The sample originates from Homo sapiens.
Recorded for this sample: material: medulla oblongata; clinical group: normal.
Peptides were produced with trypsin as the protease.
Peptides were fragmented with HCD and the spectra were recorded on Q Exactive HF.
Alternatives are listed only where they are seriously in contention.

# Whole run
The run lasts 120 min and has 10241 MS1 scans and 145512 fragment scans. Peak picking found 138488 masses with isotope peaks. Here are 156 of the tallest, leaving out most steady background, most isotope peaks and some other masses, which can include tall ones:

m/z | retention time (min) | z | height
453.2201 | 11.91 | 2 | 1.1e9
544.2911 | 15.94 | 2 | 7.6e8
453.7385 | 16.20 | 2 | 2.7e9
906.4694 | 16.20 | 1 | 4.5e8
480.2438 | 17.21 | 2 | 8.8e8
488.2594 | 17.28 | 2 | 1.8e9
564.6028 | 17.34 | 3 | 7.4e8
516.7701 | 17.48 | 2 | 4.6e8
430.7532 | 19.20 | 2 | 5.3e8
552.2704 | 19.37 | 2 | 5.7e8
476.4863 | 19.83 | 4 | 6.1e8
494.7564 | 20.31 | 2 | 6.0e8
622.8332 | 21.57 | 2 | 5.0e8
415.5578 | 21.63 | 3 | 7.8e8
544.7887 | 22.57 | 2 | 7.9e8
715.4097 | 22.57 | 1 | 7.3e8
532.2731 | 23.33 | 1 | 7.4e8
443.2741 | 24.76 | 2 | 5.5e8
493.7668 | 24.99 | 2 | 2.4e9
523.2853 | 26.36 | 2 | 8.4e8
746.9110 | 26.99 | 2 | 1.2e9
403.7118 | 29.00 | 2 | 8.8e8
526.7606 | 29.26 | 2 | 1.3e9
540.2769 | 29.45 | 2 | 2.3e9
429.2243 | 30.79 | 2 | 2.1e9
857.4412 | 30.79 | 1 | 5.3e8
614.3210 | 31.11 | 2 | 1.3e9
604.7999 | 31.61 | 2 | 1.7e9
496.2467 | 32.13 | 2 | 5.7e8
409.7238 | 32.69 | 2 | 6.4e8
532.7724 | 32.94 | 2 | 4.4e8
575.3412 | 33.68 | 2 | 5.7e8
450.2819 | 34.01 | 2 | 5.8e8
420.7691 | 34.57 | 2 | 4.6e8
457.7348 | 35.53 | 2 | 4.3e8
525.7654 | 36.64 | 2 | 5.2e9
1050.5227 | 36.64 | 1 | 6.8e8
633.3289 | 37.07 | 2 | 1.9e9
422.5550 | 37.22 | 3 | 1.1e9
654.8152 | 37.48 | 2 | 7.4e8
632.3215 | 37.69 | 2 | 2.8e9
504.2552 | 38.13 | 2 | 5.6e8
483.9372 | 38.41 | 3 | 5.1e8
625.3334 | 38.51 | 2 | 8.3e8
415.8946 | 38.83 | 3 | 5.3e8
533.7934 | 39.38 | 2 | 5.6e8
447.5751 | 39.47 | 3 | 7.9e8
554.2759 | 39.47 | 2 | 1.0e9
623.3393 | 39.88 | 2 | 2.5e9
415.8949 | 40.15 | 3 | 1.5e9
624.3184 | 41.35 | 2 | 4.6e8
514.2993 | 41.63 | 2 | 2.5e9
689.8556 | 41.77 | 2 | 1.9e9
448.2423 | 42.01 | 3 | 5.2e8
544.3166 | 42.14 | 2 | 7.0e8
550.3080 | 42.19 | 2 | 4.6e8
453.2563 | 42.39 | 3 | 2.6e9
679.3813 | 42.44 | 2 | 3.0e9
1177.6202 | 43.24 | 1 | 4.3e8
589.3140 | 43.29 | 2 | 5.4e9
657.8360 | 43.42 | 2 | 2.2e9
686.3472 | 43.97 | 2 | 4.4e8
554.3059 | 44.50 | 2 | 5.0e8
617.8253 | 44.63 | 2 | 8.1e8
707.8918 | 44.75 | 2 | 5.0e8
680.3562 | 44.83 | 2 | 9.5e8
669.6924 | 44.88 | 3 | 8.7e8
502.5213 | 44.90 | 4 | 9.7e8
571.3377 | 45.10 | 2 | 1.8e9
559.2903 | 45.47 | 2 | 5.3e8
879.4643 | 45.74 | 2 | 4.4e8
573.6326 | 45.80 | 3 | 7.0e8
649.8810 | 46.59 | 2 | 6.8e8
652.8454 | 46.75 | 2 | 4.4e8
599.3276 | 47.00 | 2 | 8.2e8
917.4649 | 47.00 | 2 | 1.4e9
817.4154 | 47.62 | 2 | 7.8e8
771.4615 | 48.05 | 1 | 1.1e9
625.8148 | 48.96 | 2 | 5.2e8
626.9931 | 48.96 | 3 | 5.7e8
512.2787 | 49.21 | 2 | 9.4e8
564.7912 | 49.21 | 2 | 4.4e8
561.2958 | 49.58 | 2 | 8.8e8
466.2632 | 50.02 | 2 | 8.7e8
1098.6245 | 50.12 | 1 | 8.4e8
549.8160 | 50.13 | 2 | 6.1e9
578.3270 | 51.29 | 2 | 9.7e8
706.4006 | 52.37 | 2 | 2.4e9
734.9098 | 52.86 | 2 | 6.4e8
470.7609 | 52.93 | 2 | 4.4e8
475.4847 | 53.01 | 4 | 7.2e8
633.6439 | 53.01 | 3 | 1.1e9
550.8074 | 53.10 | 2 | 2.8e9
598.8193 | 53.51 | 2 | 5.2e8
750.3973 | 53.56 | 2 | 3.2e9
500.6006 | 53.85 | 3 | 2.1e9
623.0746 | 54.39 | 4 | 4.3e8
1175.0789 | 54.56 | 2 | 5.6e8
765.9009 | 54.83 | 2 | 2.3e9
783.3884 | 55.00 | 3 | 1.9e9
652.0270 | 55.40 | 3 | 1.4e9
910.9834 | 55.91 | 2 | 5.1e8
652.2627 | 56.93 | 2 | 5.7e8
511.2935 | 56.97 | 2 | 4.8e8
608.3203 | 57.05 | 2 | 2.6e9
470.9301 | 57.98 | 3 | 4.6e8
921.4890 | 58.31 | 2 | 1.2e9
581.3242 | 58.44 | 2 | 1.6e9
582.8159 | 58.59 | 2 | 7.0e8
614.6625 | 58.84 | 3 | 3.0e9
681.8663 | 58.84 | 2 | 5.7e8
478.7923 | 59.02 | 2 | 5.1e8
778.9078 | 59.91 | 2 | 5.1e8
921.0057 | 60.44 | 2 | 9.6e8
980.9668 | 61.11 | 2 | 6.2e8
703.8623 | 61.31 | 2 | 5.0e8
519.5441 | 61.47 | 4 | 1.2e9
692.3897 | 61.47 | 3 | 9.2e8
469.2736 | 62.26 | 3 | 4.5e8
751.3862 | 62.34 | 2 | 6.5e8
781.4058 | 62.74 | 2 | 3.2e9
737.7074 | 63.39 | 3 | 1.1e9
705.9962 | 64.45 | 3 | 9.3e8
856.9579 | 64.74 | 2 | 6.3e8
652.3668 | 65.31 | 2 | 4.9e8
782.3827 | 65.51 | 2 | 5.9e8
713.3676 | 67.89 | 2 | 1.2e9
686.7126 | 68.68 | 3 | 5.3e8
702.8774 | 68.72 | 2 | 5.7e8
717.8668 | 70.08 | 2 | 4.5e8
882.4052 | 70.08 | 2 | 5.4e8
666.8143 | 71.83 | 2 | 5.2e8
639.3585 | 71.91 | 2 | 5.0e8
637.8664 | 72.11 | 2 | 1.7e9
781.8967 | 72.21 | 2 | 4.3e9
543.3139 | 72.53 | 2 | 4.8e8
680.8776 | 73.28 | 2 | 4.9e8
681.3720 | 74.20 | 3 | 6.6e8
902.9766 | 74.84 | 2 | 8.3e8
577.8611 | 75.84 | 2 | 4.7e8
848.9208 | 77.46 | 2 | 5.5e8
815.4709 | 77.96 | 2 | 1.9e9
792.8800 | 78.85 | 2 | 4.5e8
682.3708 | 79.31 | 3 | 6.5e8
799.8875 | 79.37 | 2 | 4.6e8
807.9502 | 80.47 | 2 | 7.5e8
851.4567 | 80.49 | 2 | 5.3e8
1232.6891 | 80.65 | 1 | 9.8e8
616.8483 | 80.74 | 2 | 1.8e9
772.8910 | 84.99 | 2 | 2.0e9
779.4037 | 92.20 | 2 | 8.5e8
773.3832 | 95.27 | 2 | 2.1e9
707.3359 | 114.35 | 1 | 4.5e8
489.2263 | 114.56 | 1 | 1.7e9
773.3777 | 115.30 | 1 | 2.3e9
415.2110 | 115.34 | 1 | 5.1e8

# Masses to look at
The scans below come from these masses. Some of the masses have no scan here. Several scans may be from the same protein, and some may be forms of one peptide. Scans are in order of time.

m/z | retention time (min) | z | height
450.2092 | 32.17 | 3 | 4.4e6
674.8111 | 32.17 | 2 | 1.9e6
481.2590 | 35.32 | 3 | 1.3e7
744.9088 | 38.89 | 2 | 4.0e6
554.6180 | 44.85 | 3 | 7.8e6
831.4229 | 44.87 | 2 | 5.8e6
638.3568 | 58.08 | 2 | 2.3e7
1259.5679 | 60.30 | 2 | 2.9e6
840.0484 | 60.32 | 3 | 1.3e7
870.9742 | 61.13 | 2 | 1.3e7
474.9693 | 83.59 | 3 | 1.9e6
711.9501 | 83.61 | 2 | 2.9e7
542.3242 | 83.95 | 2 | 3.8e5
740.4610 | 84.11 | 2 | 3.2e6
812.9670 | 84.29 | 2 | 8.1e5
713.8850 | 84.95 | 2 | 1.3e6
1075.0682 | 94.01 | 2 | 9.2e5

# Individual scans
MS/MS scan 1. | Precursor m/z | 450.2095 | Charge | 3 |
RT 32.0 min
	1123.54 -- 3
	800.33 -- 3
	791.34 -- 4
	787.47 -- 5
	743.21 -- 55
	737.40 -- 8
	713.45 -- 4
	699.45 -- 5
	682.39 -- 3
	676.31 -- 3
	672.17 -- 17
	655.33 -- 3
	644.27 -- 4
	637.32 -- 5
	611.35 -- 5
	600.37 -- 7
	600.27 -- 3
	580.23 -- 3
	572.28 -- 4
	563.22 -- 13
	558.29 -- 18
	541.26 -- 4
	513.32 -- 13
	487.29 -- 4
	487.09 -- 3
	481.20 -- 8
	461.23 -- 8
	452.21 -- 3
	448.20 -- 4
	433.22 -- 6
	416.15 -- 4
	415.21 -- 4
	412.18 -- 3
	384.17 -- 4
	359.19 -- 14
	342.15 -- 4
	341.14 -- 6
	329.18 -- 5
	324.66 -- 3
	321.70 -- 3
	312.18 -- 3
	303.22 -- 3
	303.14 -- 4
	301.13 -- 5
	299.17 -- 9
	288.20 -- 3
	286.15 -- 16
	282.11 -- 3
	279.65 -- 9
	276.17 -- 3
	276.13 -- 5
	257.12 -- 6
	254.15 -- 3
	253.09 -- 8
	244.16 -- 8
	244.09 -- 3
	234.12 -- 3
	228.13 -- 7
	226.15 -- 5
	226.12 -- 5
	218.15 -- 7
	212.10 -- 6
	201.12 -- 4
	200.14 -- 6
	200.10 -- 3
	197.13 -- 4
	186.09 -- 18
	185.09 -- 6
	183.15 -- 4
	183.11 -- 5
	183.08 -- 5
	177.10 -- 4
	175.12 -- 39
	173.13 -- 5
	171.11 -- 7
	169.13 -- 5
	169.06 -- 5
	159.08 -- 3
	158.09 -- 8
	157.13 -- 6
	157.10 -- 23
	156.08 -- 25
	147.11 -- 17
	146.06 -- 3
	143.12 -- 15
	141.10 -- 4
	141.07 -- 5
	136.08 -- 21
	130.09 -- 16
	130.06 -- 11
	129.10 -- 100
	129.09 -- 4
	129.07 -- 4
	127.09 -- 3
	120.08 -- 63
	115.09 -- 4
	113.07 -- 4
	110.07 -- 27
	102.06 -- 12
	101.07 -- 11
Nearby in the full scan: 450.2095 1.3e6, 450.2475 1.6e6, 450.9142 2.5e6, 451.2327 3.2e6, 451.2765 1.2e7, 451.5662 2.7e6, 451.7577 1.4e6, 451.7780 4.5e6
Assigned peaks: 102.06 = imm(E), 110.07 = imm(H), 120.08 = imm(F), 129.10 = y1-18, 130.09 = y1-17, 136.08 = imm(Y), 147.11 = y1, 200.14 = y2-18, 201.12 = y2-17, 218.15 = y2, 279.65 = y5^2+, 282.11 = b4^2+, 329.18 = y3-18, 341.14 = PNE internal, 412.18 = PNEA internal, 416.15 = YHD internal, 448.20 = b3, 461.23 = y4, 481.20 = HDLD internal, 541.26 = y5-17, 558.29 = y5, 563.22 = b4, 676.31 = b5, 791.34 = b6
First choice: FYHDLDPNEAK (0.99)

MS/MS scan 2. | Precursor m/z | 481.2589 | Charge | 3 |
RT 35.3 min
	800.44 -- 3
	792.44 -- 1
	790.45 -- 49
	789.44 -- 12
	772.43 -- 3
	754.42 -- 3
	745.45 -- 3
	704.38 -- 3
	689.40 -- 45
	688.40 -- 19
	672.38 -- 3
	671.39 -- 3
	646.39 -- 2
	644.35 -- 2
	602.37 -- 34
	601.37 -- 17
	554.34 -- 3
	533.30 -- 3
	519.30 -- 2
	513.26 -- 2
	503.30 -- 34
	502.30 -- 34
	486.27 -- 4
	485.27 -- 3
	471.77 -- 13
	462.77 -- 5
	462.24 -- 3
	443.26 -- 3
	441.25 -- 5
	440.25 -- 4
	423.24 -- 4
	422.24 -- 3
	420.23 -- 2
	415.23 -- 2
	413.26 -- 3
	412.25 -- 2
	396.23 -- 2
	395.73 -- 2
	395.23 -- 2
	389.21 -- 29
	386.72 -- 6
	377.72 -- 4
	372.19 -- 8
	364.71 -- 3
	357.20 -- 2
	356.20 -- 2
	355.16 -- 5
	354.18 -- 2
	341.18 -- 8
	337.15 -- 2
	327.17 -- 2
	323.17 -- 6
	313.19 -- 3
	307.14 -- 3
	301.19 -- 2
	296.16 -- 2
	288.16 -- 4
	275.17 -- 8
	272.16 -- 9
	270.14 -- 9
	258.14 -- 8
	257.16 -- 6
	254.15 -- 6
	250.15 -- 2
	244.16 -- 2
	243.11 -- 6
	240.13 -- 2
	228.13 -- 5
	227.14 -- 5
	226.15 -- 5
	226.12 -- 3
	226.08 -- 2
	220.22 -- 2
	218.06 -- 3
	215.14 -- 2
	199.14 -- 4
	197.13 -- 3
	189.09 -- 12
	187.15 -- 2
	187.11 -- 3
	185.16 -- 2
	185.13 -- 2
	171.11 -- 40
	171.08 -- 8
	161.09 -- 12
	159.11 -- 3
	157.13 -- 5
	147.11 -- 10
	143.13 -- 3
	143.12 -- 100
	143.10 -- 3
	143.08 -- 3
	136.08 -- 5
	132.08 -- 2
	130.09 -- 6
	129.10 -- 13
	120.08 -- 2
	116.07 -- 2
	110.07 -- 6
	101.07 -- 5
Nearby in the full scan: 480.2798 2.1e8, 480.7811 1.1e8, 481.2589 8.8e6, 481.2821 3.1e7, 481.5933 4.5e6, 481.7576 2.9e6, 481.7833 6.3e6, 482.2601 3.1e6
Assigned peaks: 101.07 = imm(Q), 129.10 = y1-18, 130.09 = y1-17, 147.11 = y1, 157.13 = a2, 185.13 = b2, 296.16 = b3-17, 313.19 = b3, 372.19 = y3-17, 389.21 = y3, 423.24 = b4-18, 441.25 = b4, 485.27 = y4-17, 502.30 = y4
First choice: ALQQLQEELQNK (0.45); alternatively ALQQLQEELNQK (0.45)
The peaks leave doubt about the order of one residue pair.

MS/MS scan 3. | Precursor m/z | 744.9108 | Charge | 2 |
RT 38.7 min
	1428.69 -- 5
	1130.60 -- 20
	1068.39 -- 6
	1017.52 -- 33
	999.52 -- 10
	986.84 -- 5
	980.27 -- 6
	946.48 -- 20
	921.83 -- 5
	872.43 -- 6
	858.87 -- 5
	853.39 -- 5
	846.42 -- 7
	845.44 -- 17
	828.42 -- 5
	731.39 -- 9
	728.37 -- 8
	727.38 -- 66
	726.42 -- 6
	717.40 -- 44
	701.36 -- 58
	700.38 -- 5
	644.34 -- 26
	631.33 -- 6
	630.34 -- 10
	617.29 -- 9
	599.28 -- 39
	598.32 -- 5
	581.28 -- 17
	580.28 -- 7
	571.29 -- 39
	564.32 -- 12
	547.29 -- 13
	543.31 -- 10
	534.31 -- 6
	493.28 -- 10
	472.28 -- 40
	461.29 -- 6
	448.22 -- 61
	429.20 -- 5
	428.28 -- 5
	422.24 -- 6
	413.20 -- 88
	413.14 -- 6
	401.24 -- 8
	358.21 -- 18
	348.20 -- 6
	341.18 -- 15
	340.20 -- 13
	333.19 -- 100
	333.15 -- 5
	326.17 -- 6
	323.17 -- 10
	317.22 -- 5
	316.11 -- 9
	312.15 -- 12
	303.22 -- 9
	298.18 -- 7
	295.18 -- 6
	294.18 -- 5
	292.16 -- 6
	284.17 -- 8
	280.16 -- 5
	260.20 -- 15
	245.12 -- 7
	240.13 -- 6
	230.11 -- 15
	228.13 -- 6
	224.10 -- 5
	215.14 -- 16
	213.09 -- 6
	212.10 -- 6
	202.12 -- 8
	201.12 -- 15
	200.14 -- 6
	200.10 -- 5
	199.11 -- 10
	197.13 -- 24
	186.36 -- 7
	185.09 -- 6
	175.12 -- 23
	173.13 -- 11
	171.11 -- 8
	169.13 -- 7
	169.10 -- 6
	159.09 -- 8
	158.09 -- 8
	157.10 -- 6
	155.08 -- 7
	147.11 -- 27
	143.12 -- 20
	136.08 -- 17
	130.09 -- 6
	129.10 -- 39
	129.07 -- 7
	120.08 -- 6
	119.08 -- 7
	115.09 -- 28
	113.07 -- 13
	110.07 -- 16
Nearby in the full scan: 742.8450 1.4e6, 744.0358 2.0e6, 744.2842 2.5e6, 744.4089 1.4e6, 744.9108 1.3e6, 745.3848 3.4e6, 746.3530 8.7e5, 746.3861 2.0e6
Assigned peaks: 129.10 = y1-18, 130.09 = y1-17, 147.11 = y1, 173.13 = a2, 201.12 = b2, 260.20 = y2, 340.20 = b3-17, 472.28 = y4, 543.31 = y5, 630.34 = y6, 731.39 = y7, 828.42 = y8-17, 845.44 = y8, 946.48 = y9, 999.52 = y10-18, 1017.52 = y10, 1130.60 = y11
First choice: LSRLATNTSAPDLK as its M+2 isotope (0.90)

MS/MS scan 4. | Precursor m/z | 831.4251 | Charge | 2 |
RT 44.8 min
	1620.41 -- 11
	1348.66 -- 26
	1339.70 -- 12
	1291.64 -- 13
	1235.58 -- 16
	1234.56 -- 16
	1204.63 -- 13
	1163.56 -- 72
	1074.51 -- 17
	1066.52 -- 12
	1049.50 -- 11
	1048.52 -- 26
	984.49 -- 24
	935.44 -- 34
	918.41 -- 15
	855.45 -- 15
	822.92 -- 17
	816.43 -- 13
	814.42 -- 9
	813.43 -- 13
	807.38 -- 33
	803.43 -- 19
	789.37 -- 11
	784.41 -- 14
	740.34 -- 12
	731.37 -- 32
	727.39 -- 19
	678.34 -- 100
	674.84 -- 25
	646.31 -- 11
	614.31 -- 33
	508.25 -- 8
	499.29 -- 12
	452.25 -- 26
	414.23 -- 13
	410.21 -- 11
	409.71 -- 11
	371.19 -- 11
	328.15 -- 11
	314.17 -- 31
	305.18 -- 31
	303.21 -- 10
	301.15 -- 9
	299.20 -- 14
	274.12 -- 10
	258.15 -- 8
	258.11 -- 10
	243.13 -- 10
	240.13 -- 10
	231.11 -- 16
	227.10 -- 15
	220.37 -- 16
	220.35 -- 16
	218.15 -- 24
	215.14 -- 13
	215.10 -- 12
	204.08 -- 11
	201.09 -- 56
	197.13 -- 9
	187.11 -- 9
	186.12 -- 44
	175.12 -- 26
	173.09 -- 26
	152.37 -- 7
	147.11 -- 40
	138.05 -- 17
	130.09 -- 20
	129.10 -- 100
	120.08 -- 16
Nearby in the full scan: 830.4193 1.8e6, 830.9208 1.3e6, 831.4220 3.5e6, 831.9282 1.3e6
Assigned peaks: 120.08 = imm(F), 129.10 = y1-18, 130.09 = y1-17, 147.11 = y1, 173.09 = a2, 186.12 = GK internal, 201.09 = b2, 215.14 = EL-28 internal, 218.15 = y2, 227.10 = EP internal, 243.13 = EL internal, 258.11 = QE internal, 299.20 = LGK internal, 305.18 = y3, 314.17 = b3, 371.19 = b4, 414.23 = LGKD internal, 452.25 = y4, 499.29 = b5, 614.31 = b6, 674.84 = y12^2+, 678.34 = y6, 727.39 = b7, 731.37 = y13^2+, 789.37 = y7-18, 807.38 = y7, 855.45 = b8, 918.41 = y8-17, 935.44 = y8, 984.49 = b9, 1048.52 = y9, 1163.56 = y10, 1291.64 = y11, 1348.66 = y12
First choice: AELGKDLQEPEFSAK (0.99)

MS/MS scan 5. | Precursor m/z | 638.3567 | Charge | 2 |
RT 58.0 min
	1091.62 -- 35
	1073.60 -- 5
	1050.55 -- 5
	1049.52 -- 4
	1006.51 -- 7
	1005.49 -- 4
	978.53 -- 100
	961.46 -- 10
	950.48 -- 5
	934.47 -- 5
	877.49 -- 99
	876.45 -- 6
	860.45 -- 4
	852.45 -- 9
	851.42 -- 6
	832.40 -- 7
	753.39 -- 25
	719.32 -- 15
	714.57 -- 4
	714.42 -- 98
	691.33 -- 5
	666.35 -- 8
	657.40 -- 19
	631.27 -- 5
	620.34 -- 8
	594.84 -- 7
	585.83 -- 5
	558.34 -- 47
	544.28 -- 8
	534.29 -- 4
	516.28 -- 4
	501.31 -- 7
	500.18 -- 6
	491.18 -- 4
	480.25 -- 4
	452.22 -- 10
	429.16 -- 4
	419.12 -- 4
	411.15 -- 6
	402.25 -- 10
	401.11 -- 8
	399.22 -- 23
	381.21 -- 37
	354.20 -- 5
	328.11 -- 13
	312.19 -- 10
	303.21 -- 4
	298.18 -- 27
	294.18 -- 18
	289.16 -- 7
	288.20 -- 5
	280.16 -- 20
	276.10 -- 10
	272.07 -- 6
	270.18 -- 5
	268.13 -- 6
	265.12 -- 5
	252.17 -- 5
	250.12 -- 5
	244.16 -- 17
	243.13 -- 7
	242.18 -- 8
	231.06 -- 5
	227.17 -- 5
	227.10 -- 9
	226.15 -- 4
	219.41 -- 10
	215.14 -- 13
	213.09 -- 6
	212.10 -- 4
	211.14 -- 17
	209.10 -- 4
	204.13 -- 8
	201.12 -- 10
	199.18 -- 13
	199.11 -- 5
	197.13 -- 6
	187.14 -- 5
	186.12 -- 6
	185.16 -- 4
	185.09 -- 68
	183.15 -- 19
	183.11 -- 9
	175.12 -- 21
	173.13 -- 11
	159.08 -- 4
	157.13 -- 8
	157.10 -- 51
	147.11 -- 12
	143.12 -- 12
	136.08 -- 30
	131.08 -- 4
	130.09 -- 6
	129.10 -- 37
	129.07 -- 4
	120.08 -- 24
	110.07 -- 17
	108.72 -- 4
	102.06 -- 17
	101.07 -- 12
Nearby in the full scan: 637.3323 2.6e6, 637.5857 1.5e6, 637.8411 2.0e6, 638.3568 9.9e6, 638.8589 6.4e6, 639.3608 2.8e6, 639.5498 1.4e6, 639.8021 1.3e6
Assigned peaks: 136.08 = imm(Y), 157.10 = a2, 175.12 = y1, 183.15 = PL-28 internal, 185.09 = b2, 187.14 = LT-28 internal, 197.13 = LT-18 internal, 211.14 = PL internal, 215.14 = LT internal, 265.12 = TY internal, 270.18 = a3, 280.16 = b3-18, 289.16 = y2, 294.18 = PLT-18 internal, 298.18 = b3, 312.19 = PLT internal, 381.21 = b4-18, 399.22 = b4, 402.25 = y3, 501.31 = y4, 544.28 = b5-18, 558.34 = y5, 585.83 = y11-18^2+, 594.84 = y11^2+, 657.40 = y6, 714.42 = y7, 877.49 = y8, 978.53 = y9, 1073.60 = y10-18, 1091.62 = y10
First choice: SPLTYGVGVLNR (0.99)

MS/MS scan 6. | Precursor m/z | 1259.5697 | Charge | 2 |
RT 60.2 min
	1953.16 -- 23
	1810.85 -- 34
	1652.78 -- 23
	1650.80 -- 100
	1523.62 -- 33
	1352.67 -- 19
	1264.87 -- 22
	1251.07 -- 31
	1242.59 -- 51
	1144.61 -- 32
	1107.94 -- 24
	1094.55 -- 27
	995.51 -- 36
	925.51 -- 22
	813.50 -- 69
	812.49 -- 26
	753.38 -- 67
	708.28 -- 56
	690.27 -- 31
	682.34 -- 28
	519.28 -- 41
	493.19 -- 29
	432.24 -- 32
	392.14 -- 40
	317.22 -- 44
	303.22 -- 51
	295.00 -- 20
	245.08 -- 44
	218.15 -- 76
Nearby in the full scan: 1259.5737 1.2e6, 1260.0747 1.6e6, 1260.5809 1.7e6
Assigned peaks: 218.15 = y2, 245.08 = b2, 317.22 = y3, 392.14 = b3, 432.24 = y4, 493.19 = b4, 519.28 = y5, 682.34 = y6, 690.27 = b6-18, 708.28 = b6, 753.38 = y7, 995.51 = y9, 1094.55 = y10, 1251.07 = precursor-17^2+, 1523.62 = b13, 1650.80 = y15, 1810.85 = y16
First choice: DEFTNTC[Carbamidomethyl]PSDKEVEIAYSDVAK (0.99)

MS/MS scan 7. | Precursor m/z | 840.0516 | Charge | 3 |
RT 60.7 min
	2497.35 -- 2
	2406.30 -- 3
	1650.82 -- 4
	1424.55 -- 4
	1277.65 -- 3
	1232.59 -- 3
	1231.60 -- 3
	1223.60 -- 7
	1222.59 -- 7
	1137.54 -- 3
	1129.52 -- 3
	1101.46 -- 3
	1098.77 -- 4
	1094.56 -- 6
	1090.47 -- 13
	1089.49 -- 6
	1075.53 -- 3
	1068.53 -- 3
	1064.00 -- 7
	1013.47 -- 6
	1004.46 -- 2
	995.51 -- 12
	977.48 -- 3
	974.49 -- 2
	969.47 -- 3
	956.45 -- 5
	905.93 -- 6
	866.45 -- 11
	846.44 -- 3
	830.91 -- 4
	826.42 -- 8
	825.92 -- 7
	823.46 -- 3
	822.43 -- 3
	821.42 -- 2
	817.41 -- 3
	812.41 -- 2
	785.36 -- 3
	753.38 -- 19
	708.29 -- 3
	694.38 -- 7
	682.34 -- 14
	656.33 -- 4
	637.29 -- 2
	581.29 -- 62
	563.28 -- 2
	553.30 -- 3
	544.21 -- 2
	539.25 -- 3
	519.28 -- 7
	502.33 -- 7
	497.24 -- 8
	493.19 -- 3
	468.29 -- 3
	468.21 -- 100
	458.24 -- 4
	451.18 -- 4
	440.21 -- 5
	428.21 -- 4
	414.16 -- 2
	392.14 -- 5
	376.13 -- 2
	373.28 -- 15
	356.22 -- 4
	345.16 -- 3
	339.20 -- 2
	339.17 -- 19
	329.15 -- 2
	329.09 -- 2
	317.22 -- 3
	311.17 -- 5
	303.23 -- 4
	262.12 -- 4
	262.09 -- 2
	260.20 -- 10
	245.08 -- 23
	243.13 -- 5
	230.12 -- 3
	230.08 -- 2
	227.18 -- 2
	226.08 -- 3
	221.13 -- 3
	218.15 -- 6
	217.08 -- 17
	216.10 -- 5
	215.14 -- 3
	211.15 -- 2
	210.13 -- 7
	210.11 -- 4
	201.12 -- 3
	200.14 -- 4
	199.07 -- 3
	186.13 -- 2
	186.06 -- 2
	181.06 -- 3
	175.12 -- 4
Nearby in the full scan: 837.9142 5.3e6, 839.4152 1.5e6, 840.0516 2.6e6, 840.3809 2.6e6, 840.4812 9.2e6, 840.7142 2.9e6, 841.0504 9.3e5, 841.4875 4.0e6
The same neutral mass as scan 6, at another charge. Recurring here: scan 6's y2, y3, y5, y6, y7, y9, y10 and y15.
Assigned peaks: 200.14 = y2-18, 201.12 = y2-17, 217.08 = a2, 218.15 = y2, 245.08 = b2, 317.22 = y3, 376.13 = NTC[Carbamidomethyl] internal, 392.14 = b3, 428.21 = PSDK internal, 493.19 = b4, 519.28 = y5, 656.33 = PSDKEV internal, 682.34 = y6, 708.29 = b6, 753.38 = y7, 817.41 = y15-17^2+, 825.92 = y15^2+, 826.42 = y15^2+ 13C, 866.45 = y8, 905.93 = y16^2+, 956.45 = y17^2+, 977.48 = y9-18, 995.51 = y9, 1004.46 = y18-18^2+, 1013.47 = y18^2+, 1064.00 = y19^2+, 1094.56 = y10, 1101.46 = b19^2+, 1137.54 = y20^2+, 1223.60 = y11, 1424.55 = b12, 1650.82 = y15
First choice: DEFTNTC[Carbamidomethyl]PSDKEVEIAYSDVAK (0.99)

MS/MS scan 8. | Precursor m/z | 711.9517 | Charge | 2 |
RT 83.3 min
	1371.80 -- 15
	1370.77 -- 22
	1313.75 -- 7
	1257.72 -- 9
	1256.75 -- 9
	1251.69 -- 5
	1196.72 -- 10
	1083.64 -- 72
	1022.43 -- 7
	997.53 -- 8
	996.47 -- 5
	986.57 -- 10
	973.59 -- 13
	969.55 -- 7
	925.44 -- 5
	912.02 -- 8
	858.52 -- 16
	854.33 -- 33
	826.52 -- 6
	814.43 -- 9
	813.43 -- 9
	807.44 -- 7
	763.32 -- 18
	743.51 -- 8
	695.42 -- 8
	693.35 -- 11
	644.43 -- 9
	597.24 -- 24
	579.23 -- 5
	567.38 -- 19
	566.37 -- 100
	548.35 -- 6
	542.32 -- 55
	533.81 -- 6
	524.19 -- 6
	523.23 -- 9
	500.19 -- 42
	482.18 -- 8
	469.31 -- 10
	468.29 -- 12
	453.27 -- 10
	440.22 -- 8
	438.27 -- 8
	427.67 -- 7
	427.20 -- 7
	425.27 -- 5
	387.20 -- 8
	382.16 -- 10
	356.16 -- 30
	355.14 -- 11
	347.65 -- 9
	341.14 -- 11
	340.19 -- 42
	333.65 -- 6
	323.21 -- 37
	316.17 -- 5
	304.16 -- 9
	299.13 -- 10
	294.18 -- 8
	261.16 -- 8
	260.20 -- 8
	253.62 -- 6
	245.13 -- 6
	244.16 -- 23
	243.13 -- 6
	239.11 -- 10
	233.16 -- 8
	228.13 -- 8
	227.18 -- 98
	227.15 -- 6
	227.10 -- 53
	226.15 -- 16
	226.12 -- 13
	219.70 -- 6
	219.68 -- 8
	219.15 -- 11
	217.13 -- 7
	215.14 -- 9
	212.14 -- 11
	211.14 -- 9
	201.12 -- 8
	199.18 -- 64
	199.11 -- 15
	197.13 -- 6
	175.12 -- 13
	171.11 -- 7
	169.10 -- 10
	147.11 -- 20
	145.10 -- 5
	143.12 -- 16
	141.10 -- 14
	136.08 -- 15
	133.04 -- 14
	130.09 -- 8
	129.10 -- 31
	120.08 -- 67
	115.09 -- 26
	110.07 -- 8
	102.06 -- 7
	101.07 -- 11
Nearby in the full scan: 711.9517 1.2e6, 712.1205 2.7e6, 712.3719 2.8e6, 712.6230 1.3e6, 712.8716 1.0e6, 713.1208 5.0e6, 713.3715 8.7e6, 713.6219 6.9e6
Assigned peaks: 101.07 = imm(Q), 129.10 = y1-18, 130.09 = y1-17, 147.11 = y1, 199.18 = a2, 227.18 = b2, 260.20 = y2, 341.14 = PQD internal, 440.22 = PQDV internal, 533.81 = y10-17^2+, 542.32 = y10^2+, 548.35 = b5-17, 644.43 = y6, 743.51 = y7, 858.52 = y8, 969.55 = y9-17, 986.57 = y9, 1083.64 = y10, 1196.72 = y11
First choice: IIIPQDVGLTILK (0.99)
Probable co-eluting peptide: THTC[Carbamidomethyl]PPC[Carbamidomethyl]PAPELLGGPSVFLFPPKPK, charge 4, m/z 711.87; its peaks: 239.11 = b2, 244.16 = y2, 469.31 = y4, 500.19 = b4, 566.37 = y5, 597.24 = b5, 826.52 = y7, 854.33 = b7, 973.59 = y8, 1313.75 = y12, 1370.77 = y13

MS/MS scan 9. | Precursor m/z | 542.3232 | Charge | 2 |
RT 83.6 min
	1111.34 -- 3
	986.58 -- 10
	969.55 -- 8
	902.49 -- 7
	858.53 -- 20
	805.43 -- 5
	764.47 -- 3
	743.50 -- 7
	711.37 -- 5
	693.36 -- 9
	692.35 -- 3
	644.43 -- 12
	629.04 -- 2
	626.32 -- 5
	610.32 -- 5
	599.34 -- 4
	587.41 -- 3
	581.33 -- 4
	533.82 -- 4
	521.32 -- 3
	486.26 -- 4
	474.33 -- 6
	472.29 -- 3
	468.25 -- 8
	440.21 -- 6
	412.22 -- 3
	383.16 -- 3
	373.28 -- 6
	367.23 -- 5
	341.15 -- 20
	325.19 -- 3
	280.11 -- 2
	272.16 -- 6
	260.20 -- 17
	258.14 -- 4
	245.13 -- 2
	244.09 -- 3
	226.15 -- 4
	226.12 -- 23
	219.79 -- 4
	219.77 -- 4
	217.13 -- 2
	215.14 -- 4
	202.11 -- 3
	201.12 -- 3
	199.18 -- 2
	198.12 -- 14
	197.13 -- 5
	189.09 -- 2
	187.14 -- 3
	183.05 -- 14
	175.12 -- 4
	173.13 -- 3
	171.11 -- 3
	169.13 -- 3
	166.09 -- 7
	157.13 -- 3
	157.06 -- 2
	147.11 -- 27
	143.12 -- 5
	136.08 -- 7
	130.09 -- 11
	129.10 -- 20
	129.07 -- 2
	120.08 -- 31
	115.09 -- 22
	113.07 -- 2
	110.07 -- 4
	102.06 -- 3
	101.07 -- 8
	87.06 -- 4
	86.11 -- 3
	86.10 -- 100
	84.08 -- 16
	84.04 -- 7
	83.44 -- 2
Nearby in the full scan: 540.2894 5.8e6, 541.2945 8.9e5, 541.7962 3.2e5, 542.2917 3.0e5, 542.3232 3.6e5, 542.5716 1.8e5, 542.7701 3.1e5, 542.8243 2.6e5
Against scan 8, the neutral mass is about 339.26 Da lighter. Shared peaks include that scan's y1, y2, y6, y7, y8 and y9.
Assigned peaks: 84.04 = imm(Q-17), 84.08 = imm(K-17), 86.10 = imm(L/I), 101.07 = imm(Q), 129.10 = y1-18, 130.09 = y1-17, 143.12 = GL-28 internal, 147.11 = y1, 171.11 = GL internal, 187.14 = LT-28 internal, 197.13 = LT-18 internal, 198.12 = a2, 215.14 = LT internal, 226.12 = b2, 244.09 = QD internal, 260.20 = y2, 272.16 = GLT internal, 341.15 = b3, 373.28 = y3, 412.22 = a4, 440.21 = b4, 474.33 = y4, 533.82 = precursor-17^2+, 587.41 = y5, 610.32 = b6, 644.43 = y6, 693.36 = b7-18, 711.37 = b7, 743.50 = y7, 858.53 = y8, 969.55 = y9-17, 986.58 = y9
First choice: PQDVGLTILK (0.99)

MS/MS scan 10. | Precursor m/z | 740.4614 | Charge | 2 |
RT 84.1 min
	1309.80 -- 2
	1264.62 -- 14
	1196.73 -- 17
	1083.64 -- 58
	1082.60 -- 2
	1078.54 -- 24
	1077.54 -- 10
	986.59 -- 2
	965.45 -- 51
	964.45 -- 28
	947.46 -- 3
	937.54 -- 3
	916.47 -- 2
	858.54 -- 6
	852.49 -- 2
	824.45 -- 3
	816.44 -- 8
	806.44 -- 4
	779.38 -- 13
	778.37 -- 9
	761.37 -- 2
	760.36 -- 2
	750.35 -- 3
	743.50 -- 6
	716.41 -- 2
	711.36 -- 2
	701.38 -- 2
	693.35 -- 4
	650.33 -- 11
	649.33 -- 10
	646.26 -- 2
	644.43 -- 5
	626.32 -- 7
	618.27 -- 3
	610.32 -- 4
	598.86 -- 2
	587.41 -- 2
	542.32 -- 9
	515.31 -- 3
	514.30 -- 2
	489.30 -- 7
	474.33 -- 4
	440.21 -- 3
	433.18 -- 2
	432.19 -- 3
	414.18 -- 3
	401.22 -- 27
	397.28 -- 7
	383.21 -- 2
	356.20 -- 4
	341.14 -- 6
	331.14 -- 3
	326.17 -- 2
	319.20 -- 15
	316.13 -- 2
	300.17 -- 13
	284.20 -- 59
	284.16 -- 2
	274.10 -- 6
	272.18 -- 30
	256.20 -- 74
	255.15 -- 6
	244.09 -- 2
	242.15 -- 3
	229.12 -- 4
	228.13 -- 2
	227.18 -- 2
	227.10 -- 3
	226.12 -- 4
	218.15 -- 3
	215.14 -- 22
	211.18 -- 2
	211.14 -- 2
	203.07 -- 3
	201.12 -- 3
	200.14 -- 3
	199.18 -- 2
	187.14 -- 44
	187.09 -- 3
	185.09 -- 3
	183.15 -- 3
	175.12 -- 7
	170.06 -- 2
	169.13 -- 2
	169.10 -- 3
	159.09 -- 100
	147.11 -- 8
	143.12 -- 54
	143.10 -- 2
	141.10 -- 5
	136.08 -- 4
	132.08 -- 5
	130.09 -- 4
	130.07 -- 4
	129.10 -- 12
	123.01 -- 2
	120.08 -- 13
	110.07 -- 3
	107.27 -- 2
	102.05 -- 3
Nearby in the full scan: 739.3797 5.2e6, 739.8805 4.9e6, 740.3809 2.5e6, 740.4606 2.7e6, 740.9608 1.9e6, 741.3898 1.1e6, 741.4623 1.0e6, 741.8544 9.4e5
Against scan 8, the neutral mass is about 57.02 Da heavier. Shared peaks include scan 8's y1, y6, y7, y8, y9, y10, y10^2+ and y11. Moved by the same mass: that scan's b2 to 284.20.
Assigned peaks: 129.10 = y1-18, 130.09 = y1-17, 143.12 = a1, 147.11 = y1, 256.20 = a2, 284.20 = b2, 341.14 = PQD internal, 397.28 = b3, 440.21 = PQDV internal, 474.33 = y4, 542.32 = y10^2+, 587.41 = y5, 598.86 = y11^2+, 610.32 = PQDVGL internal, 644.43 = y6, 743.50 = y7, 858.54 = y8, 986.59 = y9, 1083.64 = y10, 1196.73 = y11, 1309.80 = y12
First choice: [Carbamidomethyl]-IIIPQDVGLTILK (0.85)

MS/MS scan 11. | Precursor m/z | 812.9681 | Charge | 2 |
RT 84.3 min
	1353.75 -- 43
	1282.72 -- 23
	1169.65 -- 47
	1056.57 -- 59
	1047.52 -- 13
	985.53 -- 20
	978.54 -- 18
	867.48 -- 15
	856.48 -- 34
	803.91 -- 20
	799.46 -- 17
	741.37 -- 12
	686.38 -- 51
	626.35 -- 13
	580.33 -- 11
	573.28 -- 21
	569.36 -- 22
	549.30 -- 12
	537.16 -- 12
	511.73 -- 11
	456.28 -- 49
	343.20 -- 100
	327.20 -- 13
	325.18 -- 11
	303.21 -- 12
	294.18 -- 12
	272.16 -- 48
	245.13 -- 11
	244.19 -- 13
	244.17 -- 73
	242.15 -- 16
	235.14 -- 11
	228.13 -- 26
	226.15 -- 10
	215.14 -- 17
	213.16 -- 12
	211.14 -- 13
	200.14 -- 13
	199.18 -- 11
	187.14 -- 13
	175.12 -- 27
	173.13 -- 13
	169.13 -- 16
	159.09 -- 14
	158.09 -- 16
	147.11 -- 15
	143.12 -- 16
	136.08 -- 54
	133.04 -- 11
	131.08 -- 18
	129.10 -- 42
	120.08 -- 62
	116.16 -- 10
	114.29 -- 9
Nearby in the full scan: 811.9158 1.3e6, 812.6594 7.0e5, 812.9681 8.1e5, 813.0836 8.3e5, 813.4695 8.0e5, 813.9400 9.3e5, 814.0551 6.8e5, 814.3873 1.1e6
Assigned peaks: 120.08 = imm(F), 129.10 = y1-18, 136.08 = imm(Y), 147.11 = y1, 187.14 = a2, 215.14 = b2, 242.15 = LAG internal, 325.18 = b3-18, 343.20 = b3, 456.28 = b4, 569.36 = b5, 985.53 = y9, 1056.57 = y10, 1169.65 = y11, 1282.72 = y12
First choice: TIQIIAFLAGLSYSK (0.90)

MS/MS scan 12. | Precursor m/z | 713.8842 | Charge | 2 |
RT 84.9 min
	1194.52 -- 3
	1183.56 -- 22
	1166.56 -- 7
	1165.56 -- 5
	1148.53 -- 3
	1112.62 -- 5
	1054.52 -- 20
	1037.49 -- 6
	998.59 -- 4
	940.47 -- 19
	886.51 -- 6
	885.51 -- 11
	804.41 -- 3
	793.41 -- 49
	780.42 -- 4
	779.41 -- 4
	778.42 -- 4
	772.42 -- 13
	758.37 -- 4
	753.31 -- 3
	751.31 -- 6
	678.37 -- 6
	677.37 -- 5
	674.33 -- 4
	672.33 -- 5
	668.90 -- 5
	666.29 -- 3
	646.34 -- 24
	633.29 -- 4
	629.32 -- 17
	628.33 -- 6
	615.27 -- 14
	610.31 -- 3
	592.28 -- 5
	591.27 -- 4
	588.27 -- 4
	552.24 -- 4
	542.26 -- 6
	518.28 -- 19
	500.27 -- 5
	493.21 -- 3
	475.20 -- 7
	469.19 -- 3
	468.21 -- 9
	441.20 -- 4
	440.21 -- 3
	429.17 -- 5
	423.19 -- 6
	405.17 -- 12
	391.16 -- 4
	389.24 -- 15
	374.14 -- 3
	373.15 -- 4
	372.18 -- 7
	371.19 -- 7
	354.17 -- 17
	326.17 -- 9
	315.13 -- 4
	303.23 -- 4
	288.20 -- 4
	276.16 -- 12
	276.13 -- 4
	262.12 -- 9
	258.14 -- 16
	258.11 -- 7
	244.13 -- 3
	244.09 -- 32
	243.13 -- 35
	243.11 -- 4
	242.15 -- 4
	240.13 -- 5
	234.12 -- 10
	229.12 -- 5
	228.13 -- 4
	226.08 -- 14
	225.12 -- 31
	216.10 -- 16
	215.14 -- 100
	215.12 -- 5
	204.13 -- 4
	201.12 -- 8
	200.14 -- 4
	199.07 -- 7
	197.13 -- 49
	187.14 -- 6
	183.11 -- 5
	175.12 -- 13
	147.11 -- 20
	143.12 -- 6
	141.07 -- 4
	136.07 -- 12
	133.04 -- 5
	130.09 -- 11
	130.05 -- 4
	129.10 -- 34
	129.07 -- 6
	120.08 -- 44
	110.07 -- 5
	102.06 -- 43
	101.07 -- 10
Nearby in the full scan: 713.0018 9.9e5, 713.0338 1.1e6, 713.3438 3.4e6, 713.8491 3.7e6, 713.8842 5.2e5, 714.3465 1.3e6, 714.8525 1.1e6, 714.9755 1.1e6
Assigned peaks: 175.12 = y1, 216.10 = a2, 226.08 = b2-18, 244.09 = b2, 288.20 = y2, 315.13 = b3, 429.17 = b4, 542.26 = b5, 772.42 = y7, 885.51 = y8, 998.59 = y9, 1112.62 = y10
First choice: [Carbamidomethyl]-DAANLLNDALAIR (0.30)

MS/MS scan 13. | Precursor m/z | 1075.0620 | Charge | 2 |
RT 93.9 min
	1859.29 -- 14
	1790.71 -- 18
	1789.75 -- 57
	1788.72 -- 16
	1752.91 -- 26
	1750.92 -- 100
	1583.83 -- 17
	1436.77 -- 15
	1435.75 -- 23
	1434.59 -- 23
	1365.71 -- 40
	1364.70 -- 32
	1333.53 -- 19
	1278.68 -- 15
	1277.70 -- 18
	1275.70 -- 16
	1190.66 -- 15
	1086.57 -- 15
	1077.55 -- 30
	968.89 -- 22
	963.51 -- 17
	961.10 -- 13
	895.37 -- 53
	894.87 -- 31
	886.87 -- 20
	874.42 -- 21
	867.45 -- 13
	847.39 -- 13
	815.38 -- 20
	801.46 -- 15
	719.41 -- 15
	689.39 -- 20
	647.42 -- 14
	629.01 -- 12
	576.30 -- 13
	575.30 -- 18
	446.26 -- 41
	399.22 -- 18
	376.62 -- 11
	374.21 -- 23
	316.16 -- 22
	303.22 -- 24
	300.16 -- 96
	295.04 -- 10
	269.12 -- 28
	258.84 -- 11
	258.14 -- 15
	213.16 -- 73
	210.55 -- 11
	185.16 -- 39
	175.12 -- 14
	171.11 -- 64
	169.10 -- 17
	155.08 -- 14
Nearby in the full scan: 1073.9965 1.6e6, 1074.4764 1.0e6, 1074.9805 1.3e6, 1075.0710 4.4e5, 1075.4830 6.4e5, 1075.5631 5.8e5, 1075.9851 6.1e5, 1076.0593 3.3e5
Assigned peaks: 171.11 = b2, 175.12 = y1, 300.16 = b3, 316.16 = PAF internal, 399.22 = b4, 647.42 = y5, 867.45 = y16-17^2+, 963.51 = y8, 1077.55 = y9, 1190.66 = y10, 1277.70 = y11, 1364.70 = y12, 1365.71 = y12 13C, 1435.75 = y13, 1750.92 = y16
First choice: AVEVPAFASSLNSNDVFLLR (0.90)

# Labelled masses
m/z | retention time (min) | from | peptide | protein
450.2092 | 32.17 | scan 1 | FYHDLDPNEAK | HSPA12A
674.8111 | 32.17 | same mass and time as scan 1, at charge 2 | FYHDLDPNEAK | HSPA12A
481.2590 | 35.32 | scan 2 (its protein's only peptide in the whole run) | ALQQLQEELQNK (only a guess) | PDE4DIP, if the peptide is right (rests on one peptide)
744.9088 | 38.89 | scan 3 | LSRLATNTSAPDLK as its M+2 isotope | MAP4
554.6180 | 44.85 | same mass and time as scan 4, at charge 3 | AELGKDLQEPEFSAK | HNMT
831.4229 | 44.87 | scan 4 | AELGKDLQEPEFSAK | HNMT
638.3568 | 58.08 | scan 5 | SPLTYGVGVLNR | HSPA12A (or a close relative)
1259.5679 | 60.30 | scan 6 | DEFTNTC[Carbamidomethyl]PSDKEVEIAYSDVAK | CLIC4
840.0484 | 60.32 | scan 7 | DEFTNTC[Carbamidomethyl]PSDKEVEIAYSDVAK | CLIC4
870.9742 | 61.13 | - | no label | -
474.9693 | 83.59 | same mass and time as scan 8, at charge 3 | IIIPQDVGLTILK | HSPA12A
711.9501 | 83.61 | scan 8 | IIIPQDVGLTILK | HSPA12A
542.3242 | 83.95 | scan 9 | PQDVGLTILK | HSPA12A
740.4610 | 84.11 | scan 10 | [Carbamidomethyl]-IIIPQDVGLTILK | HSPA12A
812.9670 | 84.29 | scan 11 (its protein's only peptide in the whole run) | TIQIIAFLAGLSYSK | ERCC6 (rests on one peptide)
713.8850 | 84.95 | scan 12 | [Carbamidomethyl]-DAANLLNDALAIR (only a guess) | KLC1, if the peptide is right
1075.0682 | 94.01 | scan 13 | AVEVPAFASSLNSNDVFLLR | AVIL

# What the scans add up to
- Scans 1, 5, 8, 9 and 10: 4 peptides of Heat shock 70 kDa protein 12A (HSPA12A, O43301). These scans cover residues 121-131, 504-516 and 533-544 of its 675 residues. 1 of the peptides could also come from a close relative.